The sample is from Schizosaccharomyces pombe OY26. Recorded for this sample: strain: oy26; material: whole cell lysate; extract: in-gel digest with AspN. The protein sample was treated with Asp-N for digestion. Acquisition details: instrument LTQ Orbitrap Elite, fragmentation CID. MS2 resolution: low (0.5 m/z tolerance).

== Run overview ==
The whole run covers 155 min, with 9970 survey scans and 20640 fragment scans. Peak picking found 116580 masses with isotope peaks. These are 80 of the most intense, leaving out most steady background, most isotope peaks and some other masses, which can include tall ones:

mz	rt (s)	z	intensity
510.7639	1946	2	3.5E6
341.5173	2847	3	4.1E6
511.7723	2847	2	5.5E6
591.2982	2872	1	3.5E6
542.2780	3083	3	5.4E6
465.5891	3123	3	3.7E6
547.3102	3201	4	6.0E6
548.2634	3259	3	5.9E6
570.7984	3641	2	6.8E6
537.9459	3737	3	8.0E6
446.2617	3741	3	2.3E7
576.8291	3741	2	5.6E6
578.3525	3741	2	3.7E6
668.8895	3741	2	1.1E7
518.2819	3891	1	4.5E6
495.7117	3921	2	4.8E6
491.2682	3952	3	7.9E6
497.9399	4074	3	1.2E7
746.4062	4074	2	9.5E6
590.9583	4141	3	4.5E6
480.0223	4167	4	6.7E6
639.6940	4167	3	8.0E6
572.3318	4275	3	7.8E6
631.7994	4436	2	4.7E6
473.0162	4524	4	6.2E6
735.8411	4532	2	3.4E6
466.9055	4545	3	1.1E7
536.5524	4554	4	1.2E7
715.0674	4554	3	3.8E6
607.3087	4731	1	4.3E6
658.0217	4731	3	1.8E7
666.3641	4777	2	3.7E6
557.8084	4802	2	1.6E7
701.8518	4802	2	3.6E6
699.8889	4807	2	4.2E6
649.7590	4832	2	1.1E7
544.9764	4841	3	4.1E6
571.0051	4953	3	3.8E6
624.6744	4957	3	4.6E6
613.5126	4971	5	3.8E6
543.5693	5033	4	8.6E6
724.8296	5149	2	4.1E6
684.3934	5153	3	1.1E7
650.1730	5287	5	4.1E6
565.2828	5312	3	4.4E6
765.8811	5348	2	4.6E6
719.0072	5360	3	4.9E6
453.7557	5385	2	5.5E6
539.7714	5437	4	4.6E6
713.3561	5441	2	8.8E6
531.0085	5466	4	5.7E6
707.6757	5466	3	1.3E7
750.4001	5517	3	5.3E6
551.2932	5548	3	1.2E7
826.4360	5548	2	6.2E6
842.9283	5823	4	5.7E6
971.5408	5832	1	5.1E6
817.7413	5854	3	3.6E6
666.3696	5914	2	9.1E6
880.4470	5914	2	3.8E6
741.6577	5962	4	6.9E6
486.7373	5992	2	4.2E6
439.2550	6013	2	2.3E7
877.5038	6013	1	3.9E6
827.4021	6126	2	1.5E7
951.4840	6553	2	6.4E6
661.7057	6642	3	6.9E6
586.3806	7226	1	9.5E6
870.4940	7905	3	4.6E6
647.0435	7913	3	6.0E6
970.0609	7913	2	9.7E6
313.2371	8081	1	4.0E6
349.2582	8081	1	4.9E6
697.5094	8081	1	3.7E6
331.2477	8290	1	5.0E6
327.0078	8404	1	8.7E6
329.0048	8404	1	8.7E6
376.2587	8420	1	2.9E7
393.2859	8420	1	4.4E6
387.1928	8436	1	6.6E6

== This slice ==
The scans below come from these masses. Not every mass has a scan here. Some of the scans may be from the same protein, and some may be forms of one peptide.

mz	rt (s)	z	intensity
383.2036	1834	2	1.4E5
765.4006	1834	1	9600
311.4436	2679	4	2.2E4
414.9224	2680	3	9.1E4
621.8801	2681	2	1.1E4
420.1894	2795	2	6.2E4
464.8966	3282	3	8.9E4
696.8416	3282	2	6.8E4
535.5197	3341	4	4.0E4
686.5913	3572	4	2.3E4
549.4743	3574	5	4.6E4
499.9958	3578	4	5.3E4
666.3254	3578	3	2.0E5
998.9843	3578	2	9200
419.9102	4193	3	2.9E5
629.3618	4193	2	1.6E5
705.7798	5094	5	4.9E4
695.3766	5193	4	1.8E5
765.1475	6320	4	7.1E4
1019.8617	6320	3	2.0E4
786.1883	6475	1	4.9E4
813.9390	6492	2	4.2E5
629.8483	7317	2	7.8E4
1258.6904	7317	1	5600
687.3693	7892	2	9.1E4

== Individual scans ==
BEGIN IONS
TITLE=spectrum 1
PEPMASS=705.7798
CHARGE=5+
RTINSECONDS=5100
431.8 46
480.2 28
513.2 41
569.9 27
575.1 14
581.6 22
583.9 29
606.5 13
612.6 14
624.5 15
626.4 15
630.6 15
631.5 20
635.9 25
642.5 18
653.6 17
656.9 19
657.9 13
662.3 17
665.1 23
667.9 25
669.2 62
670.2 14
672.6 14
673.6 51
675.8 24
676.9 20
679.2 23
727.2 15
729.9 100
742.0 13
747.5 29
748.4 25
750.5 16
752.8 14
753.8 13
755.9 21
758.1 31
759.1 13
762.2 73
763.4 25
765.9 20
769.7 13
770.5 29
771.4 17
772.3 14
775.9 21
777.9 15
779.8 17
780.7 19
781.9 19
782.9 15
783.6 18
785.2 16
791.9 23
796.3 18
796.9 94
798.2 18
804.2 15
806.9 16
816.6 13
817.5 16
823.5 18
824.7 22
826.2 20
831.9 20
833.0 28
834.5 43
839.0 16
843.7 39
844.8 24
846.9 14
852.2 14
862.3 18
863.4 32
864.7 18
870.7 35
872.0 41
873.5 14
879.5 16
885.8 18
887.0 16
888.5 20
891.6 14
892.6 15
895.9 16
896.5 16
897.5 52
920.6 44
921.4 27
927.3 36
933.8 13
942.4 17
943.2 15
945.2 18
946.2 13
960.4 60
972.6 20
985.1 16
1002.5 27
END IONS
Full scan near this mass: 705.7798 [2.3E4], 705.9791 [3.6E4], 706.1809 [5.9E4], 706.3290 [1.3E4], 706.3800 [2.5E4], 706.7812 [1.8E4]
Rank 1: DRAHPAVDYLFGRAGNVYVGGKLQAVTPIRHF
Posterior probability: 0.90
Runners-up: none found
Source protein: Sulfate adenylyltransferase (sua1, P78937)
Identified fragments: 762.2 (y14(2+)), 669.2 (y5), 431.8 (b8(2+)), 920.6 (b17(2+)), 834.5 (y23(3+) or a8), 843.7 (y15(2+)), 747.5 (b7), 770.5 (y6), 480.2 (b4), 771.4 (y6+i), 670.2 (y5+i)

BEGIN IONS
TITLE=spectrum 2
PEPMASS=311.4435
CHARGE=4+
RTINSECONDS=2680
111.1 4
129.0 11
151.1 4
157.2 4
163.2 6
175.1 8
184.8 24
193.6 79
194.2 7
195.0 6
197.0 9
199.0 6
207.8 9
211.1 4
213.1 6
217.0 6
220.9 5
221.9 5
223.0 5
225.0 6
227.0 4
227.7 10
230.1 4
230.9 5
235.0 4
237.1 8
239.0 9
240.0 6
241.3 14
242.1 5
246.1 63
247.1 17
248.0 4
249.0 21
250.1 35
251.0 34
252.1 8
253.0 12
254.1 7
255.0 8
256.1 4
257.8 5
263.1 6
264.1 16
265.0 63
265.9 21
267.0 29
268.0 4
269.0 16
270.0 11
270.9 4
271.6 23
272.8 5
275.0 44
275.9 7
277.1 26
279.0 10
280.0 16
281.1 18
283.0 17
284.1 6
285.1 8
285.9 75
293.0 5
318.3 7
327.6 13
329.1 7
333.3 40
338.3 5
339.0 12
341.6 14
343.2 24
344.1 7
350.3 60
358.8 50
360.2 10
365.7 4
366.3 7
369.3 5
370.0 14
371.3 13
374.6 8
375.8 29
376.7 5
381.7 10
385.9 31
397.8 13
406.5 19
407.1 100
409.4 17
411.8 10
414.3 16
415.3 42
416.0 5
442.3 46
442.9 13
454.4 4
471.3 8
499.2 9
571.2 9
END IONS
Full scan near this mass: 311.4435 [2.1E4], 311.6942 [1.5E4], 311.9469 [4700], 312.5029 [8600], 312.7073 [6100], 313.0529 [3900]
Rank 1: TKALLKDLNAR
Posterior probability: 0.99
Runners-up: none found
Source protein: Sulfate adenylyltransferase (sua1, P78937)
Identified fragments: 246.1 (y2), 358.8 (y6(2+)), 442.3 (b8(2+)), 415.3 (y7(2+)), 385.9 (b7(2+)), 264.1 (b5(2+)), 414.3 (b4), 360.2 (y3), 207.8 (b4(2+)), 175.1 (y1), 230.1 (b2)

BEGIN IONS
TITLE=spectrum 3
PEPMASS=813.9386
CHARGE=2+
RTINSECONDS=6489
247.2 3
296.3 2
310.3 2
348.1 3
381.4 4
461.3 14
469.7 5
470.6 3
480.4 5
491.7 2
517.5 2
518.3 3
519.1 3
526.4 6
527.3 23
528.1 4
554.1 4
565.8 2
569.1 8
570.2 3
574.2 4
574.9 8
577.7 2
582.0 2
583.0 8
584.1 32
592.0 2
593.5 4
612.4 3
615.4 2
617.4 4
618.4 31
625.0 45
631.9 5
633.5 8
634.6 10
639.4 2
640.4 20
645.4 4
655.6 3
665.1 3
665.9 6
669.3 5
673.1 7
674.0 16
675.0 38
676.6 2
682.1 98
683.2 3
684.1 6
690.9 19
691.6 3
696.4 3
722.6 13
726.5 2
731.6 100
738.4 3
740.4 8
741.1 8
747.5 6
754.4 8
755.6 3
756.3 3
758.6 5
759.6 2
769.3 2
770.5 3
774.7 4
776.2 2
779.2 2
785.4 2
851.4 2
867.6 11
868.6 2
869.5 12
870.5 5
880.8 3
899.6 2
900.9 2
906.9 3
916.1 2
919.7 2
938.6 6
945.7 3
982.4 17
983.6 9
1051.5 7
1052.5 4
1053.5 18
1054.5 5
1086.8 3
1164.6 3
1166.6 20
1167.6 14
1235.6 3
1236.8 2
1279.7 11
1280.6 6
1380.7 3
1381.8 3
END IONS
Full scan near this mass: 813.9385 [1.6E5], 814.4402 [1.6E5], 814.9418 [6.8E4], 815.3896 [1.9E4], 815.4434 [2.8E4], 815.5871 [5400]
Rank 1: DPRDGQTVIAILTVE
Posterior probability: 0.99
Runners-up: none found
Source protein: Sulfate adenylyltransferase (sua1, P78937)
Identified fragments: 731.6 (b14-H2O(2+)), 682.1 (b13-H2O(2+)), 584.1 (b11(2+)), 527.3 (b10(2+)), 1166.6 (b11), 640.4 (b12(2+)), 690.9 (b13(2+)), 1053.5 (b10), 982.4 (b9), 1167.6 (b11+i), 461.3 (y4), 869.5 (b8), 1279.7 (b12), 740.4 (b14(2+) or y7-H2O), 574.9 (b11-H2O(2+)), 1280.6 (b12+i), 1054.5 (b10+i), 870.5 (b8+i), 669.3 (b6), 645.4 (y6), 247.2 (y2), 1381.8 (b13+i), 1380.7 (b13), 348.1 (y3), 851.4 (b8-H2O)

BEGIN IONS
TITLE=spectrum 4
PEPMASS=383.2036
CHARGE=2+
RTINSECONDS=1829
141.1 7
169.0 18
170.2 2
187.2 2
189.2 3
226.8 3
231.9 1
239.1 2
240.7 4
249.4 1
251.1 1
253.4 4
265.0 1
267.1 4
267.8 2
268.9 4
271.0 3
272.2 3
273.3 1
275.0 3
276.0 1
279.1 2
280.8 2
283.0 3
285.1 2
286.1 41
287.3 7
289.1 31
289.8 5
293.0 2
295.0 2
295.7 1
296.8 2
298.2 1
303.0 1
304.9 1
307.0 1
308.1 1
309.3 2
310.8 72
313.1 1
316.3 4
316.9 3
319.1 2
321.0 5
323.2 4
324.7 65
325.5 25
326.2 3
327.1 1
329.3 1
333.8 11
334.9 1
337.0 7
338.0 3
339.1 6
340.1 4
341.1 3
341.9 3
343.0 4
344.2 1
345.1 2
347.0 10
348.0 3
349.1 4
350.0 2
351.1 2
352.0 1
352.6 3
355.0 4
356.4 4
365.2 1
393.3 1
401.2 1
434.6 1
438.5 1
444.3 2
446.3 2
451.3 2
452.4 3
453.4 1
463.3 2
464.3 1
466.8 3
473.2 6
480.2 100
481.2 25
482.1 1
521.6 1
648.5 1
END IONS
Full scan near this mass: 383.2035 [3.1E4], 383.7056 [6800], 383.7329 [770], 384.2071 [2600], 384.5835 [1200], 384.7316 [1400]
Rank 1: DRAHPAV
Posterior probability: 0.90
Runners-up: none found
Source protein: Sulfate adenylyltransferase (sua1, P78937)
Identified fragments: 480.2 (b4), 324.7 (b6(2+)), 286.1 (y3), 289.1 (b5(2+)), 481.2 (b4+i), 189.2 (y2), 463.3 (b4-NH3), 464.3 (b4-NH3+i)

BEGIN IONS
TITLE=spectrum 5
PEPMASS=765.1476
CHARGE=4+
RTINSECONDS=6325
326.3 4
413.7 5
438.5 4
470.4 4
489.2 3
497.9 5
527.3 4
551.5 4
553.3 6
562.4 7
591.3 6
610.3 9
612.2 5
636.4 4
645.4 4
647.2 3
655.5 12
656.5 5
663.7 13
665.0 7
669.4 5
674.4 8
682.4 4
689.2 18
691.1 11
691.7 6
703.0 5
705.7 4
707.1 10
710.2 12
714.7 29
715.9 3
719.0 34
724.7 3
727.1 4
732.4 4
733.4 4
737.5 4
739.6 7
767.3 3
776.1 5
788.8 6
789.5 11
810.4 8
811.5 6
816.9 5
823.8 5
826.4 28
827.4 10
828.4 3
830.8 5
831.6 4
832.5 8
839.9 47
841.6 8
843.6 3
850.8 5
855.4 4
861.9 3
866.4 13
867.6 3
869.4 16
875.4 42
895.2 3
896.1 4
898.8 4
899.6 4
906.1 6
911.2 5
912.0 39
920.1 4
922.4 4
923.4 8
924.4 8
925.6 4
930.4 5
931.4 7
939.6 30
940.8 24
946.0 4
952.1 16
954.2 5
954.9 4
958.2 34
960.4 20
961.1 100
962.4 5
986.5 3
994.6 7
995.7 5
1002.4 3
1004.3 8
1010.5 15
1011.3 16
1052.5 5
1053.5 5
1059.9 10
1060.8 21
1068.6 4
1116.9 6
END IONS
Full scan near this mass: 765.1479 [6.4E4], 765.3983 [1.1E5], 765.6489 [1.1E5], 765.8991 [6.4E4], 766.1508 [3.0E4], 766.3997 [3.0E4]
Rank 1: DAPLREQLEQEATSLPKIVLSERQFC(+57.02)
Posterior probability: 0.99
Runners-up: none found
Source protein: Sulfate adenylyltransferase (sua1, P78937)
Identified fragments: 839.9 (y14(2+)), 875.4 (y15(2+)), 958.2 (y24(3+)), 939.6 (y16(2+) or y7), 826.4 (y6), 689.2 (y11(2+)), 1010.5 (b18(2+)), 655.5 (b11(2+)), 691.1 (b12(2+)), 1059.9 (b19(2+) or y18-NH3(2+)), 827.4 (y6+i), 610.3 (y4), 810.4 (b7), 841.6 (b15(2+)), 923.4 (b8), 553.3 (b5), 1052.5 (b9), 682.4 (b6)

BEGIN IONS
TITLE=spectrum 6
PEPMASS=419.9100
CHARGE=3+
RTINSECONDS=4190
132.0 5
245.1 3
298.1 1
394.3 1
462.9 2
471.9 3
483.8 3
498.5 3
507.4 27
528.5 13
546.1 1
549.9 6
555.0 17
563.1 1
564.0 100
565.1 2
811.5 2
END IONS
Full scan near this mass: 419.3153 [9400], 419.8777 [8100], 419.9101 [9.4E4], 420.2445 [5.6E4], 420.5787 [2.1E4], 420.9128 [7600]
Rank 1: DSLKAGDRVALL
Posterior probability: 0.90
Runners-up: none found
Source protein: Sulfate adenylyltransferase (sua1, P78937)
Identified fragments: 564.0 (b11(2+)), 507.4 (b10(2+)), 555.0 (b11-H2O(2+)), 528.5 (y10(2+)), 132.0 (y1), 245.1 (y2)

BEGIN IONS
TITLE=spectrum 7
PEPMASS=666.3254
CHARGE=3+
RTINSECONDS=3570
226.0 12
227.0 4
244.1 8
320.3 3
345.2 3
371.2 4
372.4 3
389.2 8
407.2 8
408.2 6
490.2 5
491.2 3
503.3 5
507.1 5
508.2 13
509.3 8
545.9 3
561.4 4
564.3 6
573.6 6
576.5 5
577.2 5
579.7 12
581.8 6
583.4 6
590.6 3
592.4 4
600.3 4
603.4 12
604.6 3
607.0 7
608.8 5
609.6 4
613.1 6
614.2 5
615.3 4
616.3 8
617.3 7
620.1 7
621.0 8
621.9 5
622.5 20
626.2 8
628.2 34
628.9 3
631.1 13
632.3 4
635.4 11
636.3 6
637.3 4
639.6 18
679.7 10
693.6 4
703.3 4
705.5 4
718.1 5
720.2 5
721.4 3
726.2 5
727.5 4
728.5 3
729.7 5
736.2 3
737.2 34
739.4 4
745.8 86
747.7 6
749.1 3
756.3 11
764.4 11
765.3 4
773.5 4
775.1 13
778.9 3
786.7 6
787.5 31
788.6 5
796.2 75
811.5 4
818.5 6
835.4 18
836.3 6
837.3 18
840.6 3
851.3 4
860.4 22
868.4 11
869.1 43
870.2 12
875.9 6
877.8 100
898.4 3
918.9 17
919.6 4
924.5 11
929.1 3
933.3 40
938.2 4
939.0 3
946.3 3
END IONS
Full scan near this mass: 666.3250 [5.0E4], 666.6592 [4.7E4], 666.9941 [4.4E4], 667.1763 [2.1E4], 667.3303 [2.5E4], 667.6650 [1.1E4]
Rank 1: DKYTPDKANEAEKVFGAN
Posterior probability: 0.99
Runners-up: none found
Source protein: Sulfate adenylyltransferase (sua1, P78937)
Identified fragments: 877.8 (y16(2+)), 745.8 (b13(2+) or y14(2+)), 796.2 (y15(2+)), 869.1 (b15(2+)), 933.3 (b17(2+)), 628.2 (y17(3+)), 835.4 (y8), 639.6 (y12(2+)), 508.2 (b4), 226.0 (b2-H2O), 764.4 (y7), 635.4 (y6), 407.2 (b3), 389.2 (b3-H2O), 244.1 (b2 or y3-NH3), 836.3 (y8+i), 636.3 (y6+i), 765.3 (y7+i)

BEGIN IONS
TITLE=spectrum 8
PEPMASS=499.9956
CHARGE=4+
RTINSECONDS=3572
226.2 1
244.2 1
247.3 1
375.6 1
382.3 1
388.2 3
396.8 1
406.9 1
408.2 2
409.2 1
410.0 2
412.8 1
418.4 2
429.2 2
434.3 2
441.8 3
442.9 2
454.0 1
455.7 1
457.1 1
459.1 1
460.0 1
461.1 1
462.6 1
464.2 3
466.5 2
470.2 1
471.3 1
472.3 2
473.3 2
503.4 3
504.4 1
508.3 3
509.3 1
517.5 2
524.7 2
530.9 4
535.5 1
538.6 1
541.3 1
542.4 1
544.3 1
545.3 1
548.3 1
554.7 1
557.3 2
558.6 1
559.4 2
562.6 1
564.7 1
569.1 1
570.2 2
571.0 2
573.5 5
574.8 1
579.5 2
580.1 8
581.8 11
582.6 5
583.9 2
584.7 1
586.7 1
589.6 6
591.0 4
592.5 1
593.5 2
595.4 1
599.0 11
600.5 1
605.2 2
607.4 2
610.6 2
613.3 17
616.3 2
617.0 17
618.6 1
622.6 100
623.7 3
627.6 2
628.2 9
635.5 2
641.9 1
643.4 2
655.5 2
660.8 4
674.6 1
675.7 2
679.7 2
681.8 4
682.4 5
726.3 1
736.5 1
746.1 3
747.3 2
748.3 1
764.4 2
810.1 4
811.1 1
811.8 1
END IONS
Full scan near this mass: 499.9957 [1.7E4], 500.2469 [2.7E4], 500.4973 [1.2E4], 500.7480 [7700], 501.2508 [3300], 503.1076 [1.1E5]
Same neutral mass as scan 7, at another charge and at about the same time. Shared peaks include scan 7's b4, y7 and y17(3+).
Rank 1: DKYTPDKANEAEKVFGAN
Posterior probability: 0.99
Runners-up: none found
Source protein: Sulfate adenylyltransferase (sua1, P78937)
Identified fragments: 622.6 (b17(3+)), 581.8 (b10(2+)), 599.0 (b16(3+)), 628.2 (y17(3+)), 681.8 (b12(2+)), 508.3 (b4), 517.5 (b9(2+)), 764.4 (y7), 509.3 (b4+i)

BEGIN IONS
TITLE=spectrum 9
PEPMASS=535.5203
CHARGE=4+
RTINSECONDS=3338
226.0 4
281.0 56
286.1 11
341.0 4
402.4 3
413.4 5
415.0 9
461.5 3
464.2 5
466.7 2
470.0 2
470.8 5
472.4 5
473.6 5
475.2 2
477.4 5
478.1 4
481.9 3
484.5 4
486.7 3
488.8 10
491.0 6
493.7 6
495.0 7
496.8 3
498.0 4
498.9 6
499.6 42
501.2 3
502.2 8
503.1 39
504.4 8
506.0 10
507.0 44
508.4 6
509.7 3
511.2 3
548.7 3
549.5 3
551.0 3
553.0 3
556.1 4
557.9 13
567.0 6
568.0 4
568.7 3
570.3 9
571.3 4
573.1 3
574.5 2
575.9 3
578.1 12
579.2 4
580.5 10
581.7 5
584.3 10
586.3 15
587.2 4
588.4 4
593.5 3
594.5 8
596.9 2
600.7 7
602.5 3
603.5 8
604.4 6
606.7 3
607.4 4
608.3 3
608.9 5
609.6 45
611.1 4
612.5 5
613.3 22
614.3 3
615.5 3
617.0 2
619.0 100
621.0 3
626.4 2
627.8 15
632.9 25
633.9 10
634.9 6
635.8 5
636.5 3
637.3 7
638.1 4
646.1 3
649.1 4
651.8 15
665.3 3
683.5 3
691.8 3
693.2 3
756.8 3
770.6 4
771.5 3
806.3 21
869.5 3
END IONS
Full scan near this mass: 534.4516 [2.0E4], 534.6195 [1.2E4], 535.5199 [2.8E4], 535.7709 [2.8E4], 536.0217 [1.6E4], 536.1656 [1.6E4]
Rank 1: DKANEAEKVFGANDRAHPAV
Posterior probability: 0.80
Runners-up: none found
Source protein: Sulfate adenylyltransferase (sua1, P78937), if the peptide is right
Identified fragments: 619.0 (b17(3+)), 632.9 (y18(3+)), 627.8 (y12(2+)), 586.3 (b11-H2O(2+)), 557.9 (b10-H2O(2+)), 578.1 (y11(2+)), 286.1 (y3)

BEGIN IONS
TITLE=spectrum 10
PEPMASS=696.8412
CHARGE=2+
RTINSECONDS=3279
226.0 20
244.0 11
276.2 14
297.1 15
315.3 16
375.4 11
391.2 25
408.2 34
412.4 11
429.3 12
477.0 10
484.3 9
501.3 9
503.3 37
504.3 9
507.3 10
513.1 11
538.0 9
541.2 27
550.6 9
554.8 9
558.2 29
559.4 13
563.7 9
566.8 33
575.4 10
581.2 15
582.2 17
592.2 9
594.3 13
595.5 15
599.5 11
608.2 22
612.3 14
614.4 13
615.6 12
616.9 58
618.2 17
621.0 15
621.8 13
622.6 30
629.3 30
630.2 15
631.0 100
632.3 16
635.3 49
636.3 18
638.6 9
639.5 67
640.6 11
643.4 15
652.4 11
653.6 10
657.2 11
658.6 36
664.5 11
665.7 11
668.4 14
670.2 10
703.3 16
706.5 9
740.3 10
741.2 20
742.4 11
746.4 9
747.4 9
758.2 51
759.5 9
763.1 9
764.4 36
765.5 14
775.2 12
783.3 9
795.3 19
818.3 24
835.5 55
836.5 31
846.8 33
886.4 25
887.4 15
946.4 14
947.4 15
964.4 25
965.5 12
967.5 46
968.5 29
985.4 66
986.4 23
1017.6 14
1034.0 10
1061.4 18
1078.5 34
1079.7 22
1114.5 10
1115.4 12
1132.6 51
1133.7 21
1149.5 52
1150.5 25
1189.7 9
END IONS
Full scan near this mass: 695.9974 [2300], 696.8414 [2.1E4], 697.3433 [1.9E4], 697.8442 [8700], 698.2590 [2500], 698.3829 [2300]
Relative to scan 7, this peptide measures about 604.29 Da lighter. The peaks in common include scan 7's y6, y7, y8 and y12(2+). Moved by the same mass, divided by the ion's charge: scan 7's b17(2+) to 631.0 (b12(2+) here), y16(2+) to 575.4 (y11(2+) here).
Rank 1: DKANEAEKVFGAN
Posterior probability: 0.99
Runners-up: none found
Source protein: Sulfate adenylyltransferase (sua1, P78937)
Identified fragments: 631.0 (b12(2+)), 639.5 (y12(2+)), 985.4 (b9), 835.5 (y8), 1149.5 (y11), 1132.6 (b10), 758.2 (b7), 635.3 (y6), 967.5 (b9-H2O), 764.4 (y7), 1078.5 (y10), 408.2 (y4), 836.5 (y8+i), 629.3 (b6), 558.2 (b5), 968.5 (b9-H2O+i), 541.2 (b5-NH3), 964.4 (y9), 886.4 (b8), 1150.5 (y11+i), 986.4 (b9+i), 1133.7 (b10+i), 226.0 (b2-H2O), 636.3 (y6+i), 1061.4 (y10-NH3), 297.1 (b3-H2O), 947.4 (y9-NH3), 887.4 (b8+i), 630.2 (b6+i), 765.5 (y7+i), 946.4 (y9-H2O), 559.4 (b5+i), 429.3 (b4), 965.5 (y9+i), 244.0 (b2 or y3-NH3), 507.3 (y5), 575.4 (y11(2+)), 740.3 (b7-H2O), 1114.5 (b10-H2O), 746.4 (y7-H2O)

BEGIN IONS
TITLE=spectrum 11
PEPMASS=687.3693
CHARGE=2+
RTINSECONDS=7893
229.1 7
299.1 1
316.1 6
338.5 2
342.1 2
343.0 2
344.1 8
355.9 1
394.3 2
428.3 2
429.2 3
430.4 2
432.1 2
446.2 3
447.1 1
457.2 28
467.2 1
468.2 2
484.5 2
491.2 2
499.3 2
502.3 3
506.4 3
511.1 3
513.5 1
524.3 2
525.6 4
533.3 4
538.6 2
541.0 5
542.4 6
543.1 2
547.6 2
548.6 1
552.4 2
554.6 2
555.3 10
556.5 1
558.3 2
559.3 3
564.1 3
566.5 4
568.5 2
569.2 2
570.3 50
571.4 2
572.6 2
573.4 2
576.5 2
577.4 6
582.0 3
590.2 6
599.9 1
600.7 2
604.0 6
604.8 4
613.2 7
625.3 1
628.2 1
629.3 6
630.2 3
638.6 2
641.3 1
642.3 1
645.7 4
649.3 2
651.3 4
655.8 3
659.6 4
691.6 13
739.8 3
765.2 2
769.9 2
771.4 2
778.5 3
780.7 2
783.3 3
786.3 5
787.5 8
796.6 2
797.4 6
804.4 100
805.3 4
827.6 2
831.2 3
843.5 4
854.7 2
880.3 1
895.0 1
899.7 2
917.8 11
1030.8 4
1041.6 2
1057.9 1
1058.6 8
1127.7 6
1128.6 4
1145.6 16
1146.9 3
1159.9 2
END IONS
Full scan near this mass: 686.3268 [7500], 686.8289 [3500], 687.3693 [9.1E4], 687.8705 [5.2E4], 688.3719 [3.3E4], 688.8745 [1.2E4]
Rank 1: DVELILNGGFSPL
Posterior probability: 0.99
Runners-up: none found
Source protein: Sulfate adenylyltransferase (sua1, P78937)
Identified fragments: 804.4 (y8), 570.3 (b5), 457.2 (b4), 1145.6 (b11), 344.1 (b3), 1058.6 (b10), 787.5 (y8-NH3), 229.1 (y2), 542.4 (a5), 577.4 (y6), 1127.7 (b11-H2O), 797.4 (b7), 805.3 (y8+i), 429.2 (a4), 559.3 (y6-H2O), 502.3 (y5-H2O), 552.4 (b5-H2O), 1041.6 (b10-NH3), 571.4 (b5+i)

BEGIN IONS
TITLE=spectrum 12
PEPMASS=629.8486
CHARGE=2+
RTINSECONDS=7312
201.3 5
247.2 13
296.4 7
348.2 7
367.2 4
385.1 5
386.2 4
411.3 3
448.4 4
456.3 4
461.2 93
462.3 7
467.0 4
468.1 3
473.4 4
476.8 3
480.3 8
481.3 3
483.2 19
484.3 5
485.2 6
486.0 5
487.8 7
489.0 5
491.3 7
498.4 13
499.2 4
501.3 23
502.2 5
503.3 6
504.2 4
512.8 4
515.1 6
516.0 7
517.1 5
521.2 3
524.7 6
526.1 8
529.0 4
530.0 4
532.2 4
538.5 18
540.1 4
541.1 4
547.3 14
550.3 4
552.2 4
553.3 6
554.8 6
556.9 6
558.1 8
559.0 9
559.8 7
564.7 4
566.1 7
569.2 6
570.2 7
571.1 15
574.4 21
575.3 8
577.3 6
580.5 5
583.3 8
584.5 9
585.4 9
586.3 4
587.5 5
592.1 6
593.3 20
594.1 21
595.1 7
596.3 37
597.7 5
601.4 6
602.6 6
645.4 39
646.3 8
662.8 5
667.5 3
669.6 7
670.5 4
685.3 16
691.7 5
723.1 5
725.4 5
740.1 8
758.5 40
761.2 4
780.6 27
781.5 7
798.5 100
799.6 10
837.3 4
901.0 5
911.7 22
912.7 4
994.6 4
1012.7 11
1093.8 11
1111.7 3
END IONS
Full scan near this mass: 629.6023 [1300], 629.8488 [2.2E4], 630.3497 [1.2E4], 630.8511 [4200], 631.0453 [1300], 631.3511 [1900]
Relative to scan 3, this peptide measures about 368.18 Da lighter. Shared peaks include scan 3's y2, y3, y4 and y6. Moved by the same mass: that scan's b8 to 501.3 (b5 here), b10 to 685.3 (b7 here), b11 to 798.5 (b8 here), b12 to 911.7 (b9 here), b13 to 1012.7 (b10 here).
Rank 1: DGQTVIAILTVE
Posterior probability: 0.99
Runners-up: none found
Source protein: Sulfate adenylyltransferase (sua1, P78937)
Identified fragments: 798.5 (b8), 461.2 (y4), 758.5 (y7), 645.4 (y6), 596.3 (b6-H2O), 780.6 (b8-H2O), 501.3 (b5), 911.7 (b9), 574.4 (y5), 483.2 (b5-H2O), 685.3 (b7), 247.2 (y2), 1012.7 (b10), 799.6 (b8+i), 575.3 (y5+i), 646.3 (y6+i), 462.3 (y4+i), 348.2 (y3), 502.2 (b5+i), 994.6 (b10-H2O), 912.7 (b9+i), 473.4 (a5), 1111.7 (b11)

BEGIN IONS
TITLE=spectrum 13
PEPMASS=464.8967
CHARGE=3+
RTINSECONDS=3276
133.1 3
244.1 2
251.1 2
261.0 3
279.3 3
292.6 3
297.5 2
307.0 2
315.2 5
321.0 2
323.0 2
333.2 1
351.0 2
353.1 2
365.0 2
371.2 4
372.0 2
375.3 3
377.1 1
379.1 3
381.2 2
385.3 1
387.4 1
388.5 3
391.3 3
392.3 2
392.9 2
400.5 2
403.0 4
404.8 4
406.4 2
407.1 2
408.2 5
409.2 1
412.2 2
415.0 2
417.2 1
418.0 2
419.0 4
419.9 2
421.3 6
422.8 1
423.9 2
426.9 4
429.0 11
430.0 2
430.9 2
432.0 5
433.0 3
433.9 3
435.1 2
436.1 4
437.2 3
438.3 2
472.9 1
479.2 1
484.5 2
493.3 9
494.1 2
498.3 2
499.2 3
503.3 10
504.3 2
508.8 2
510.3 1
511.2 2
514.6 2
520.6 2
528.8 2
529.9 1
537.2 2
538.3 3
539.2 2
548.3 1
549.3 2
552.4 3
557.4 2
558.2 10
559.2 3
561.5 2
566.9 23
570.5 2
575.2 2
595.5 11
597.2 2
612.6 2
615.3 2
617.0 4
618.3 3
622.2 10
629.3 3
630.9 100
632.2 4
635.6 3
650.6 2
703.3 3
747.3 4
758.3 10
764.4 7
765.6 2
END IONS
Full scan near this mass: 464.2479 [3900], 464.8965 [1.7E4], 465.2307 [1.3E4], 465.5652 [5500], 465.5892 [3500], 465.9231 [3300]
Same neutral mass as scan 10, in a different charge state and at about the same time. The peaks in common include that scan's b5, b6, b7, b12(2+), y4, y7 and y11(2+).
Rank 1: DKANEAEKVFGAN
Posterior probability: 0.99
Runners-up: none found
Source protein: Sulfate adenylyltransferase (sua1, P78937)
Identified fragments: 630.9 (b12(2+)), 566.9 (b10(2+)), 595.5 (b11(2+)), 558.2 (b5), 758.3 (b7), 622.2 (b12-NH3(2+) or b12-H2O(2+)), 493.3 (b9(2+)), 764.4 (y7), 408.2 (y4), 261.0 (y3), 559.2 (b5+i), 629.3 (b6), 133.1 (y1), 575.2 (y11(2+)), 765.6 (y7+i), 409.2 (y4+i)

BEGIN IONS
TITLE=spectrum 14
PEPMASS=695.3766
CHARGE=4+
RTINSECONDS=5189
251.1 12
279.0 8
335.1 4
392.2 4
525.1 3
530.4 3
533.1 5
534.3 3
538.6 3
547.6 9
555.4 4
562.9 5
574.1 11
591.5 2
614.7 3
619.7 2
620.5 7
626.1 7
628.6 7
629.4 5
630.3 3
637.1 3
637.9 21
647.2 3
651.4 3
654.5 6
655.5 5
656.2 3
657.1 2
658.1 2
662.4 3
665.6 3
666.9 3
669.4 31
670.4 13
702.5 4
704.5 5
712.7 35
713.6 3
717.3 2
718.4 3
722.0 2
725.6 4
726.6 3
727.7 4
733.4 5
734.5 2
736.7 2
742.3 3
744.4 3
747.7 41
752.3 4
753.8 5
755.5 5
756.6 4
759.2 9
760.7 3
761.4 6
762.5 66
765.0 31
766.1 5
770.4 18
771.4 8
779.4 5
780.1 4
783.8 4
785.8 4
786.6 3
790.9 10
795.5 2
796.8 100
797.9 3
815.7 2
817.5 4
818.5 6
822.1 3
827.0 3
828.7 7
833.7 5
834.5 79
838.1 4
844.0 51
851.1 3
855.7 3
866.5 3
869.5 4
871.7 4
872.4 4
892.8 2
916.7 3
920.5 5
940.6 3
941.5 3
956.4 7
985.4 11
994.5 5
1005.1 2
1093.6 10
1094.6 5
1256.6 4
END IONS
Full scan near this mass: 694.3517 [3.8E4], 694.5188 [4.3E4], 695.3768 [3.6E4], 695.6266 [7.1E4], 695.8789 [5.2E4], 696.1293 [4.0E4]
Relative to scan 1, this peptide measures about 746.39 Da lighter. The peaks in common include scan 1's y5 and y6. Moved by the same mass, divided by the ion's charge: scan 1's b17(2+) to 547.6 (b10(2+) here).
Rank 1: DYLFGRAGNVYVGGKLQAVTPIRHF
Posterior probability: 0.99
Runners-up: none found
Source protein: Sulfate adenylyltransferase (sua1, P78937)
Identified fragments: 796.8 (y22(3+)), 834.5 (y23(3+) or y15-H2O(2+)), 747.7 (y21(3+)), 712.7 (y13(2+)), 669.4 (y5), 770.4 (y6), 670.4 (y5+i), 251.1 (a2), 1093.6 (b10), 547.6 (b10(2+)), 771.4 (y6+i), 279.0 (b2), 1094.6 (b10+i), 994.5 (b9), 392.2 (b3), 1256.6 (b11), 869.5 (y7), 940.6 (y8)

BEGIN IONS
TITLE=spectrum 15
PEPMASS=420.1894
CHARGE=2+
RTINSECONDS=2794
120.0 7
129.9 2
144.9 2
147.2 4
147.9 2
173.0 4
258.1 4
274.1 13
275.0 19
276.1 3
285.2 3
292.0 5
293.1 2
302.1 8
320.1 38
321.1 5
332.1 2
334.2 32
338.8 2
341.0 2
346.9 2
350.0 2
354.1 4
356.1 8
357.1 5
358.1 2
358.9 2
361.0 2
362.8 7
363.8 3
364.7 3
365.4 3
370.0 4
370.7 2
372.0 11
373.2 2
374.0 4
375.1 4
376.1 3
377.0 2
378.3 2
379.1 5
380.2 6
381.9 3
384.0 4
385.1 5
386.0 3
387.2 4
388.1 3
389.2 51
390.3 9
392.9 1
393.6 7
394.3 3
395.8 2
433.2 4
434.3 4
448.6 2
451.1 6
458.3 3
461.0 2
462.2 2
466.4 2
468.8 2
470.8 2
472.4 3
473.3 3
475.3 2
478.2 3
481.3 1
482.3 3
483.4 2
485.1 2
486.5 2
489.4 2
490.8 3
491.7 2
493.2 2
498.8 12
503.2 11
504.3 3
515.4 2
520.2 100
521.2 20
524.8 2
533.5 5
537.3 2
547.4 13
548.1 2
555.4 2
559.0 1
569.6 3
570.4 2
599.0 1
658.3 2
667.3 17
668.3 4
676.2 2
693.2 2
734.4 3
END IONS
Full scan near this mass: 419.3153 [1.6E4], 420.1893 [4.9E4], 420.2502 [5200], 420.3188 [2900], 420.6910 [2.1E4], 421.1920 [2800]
Rank 1: DGFMNQK
Posterior probability: 0.99
Runners-up: none found
Source protein: Sulfate adenylyltransferase (sua1, P78937)
Identified fragments: 520.2 (y4), 389.2 (y3), 320.1 (b3), 334.2 (y5(2+)), 521.2 (y4+i), 275.0 (y2), 667.3 (y5), 503.2 (y4-NH3), 390.3 (y3+i), 302.1 (b3-H2O), 120.0 (imm. F), 451.1 (b4), 292.0 (a3), 173.0 (b2), 433.2 (b4-H2O), 258.1 (y2-NH3), 668.3 (y5+i), 504.3 (y4-NH3+i), 693.2 (b6), 676.2 (b6-NH3)

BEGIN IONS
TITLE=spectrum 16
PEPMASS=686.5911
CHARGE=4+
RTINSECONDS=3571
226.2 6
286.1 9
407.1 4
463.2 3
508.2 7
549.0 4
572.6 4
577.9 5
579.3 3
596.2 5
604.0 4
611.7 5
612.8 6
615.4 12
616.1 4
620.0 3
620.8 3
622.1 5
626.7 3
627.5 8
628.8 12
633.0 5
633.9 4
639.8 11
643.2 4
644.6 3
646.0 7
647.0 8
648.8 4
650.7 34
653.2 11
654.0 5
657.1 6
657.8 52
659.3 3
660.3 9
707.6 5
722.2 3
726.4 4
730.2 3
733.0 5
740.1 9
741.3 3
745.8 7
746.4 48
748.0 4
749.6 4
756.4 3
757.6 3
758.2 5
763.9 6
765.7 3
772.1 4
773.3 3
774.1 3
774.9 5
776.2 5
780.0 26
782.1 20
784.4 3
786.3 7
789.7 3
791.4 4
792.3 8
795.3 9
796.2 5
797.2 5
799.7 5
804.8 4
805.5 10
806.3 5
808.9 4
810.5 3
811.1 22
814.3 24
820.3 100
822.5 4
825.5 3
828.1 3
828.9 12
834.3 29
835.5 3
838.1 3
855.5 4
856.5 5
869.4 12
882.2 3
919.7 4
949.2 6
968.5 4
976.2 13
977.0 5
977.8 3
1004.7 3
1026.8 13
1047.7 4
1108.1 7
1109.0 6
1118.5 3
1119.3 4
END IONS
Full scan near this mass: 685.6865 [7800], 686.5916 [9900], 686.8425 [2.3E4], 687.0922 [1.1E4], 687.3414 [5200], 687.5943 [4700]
Relative to scan 7, the neutral mass is about 746.38 Da heavier. Shared peaks include scan 7's b3, b4 and b15(2+).
Rank 1: DKYTPDKANEAEKVFGANDRAHPAV
Posterior probability: 0.99
Runners-up: none found
Source protein: Sulfate adenylyltransferase (sua1, P78937)
Identified fragments: 820.3 (b22(3+)), 650.7 (y6), 834.3 (y23(3+)), 780.0 (y22(3+)), 869.4 (b15(2+)), 660.3 (b18(3+)), 286.1 (y3), 795.3 (b14(2+)), 508.2 (b4), 407.1 (b3)

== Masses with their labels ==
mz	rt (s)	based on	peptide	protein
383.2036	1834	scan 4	DRAHPAV	sua1
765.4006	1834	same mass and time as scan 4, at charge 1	DRAHPAV	sua1
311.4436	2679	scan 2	TKALLKDLNAR	sua1
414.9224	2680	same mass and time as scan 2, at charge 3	TKALLKDLNAR	sua1
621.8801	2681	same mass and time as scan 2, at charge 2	TKALLKDLNAR	sua1
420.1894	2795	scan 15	DGFMNQK	sua1
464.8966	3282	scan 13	DKANEAEKVFGAN	sua1
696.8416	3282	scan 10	DKANEAEKVFGAN	sua1
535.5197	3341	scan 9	DKANEAEKVFGANDRAHPAV (uncertain)	sua1, if the peptide is right
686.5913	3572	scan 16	DKYTPDKANEAEKVFGANDRAHPAV	sua1
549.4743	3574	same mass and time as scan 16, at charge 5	DKYTPDKANEAEKVFGANDRAHPAV	sua1
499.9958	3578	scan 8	DKYTPDKANEAEKVFGAN	sua1
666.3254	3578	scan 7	DKYTPDKANEAEKVFGAN	sua1
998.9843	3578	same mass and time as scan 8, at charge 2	DKYTPDKANEAEKVFGAN	sua1
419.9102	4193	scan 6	DSLKAGDRVALL	sua1
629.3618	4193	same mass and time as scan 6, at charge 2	DSLKAGDRVALL	sua1
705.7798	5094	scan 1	DRAHPAVDYLFGRAGNVYVGGKLQAVTPIRHF	sua1
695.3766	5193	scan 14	DYLFGRAGNVYVGGKLQAVTPIRHF	sua1
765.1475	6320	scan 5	DAPLREQLEQEATSLPKIVLSERQFC(+57.02)	sua1
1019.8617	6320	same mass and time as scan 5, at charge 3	DAPLREQLEQEATSLPKIVLSERQFC(+57.02)	sua1
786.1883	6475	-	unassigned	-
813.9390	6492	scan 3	DPRDGQTVIAILTVE	sua1
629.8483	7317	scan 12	DGQTVIAILTVE	sua1
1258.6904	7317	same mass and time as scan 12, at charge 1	DGQTVIAILTVE	sua1
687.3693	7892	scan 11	DVELILNGGFSPL	sua1

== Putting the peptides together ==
- Scans 1, 2, 3, 4, 5, 6, 7, 8, 10, 11, 12, 13, 14, 15 and 16: 13 peptides of Sulfate adenylyltransferase (sua1, P78937). These scans cover residues 2-58 and 89-165 of its 490 residues. Scan 9 may belong here too.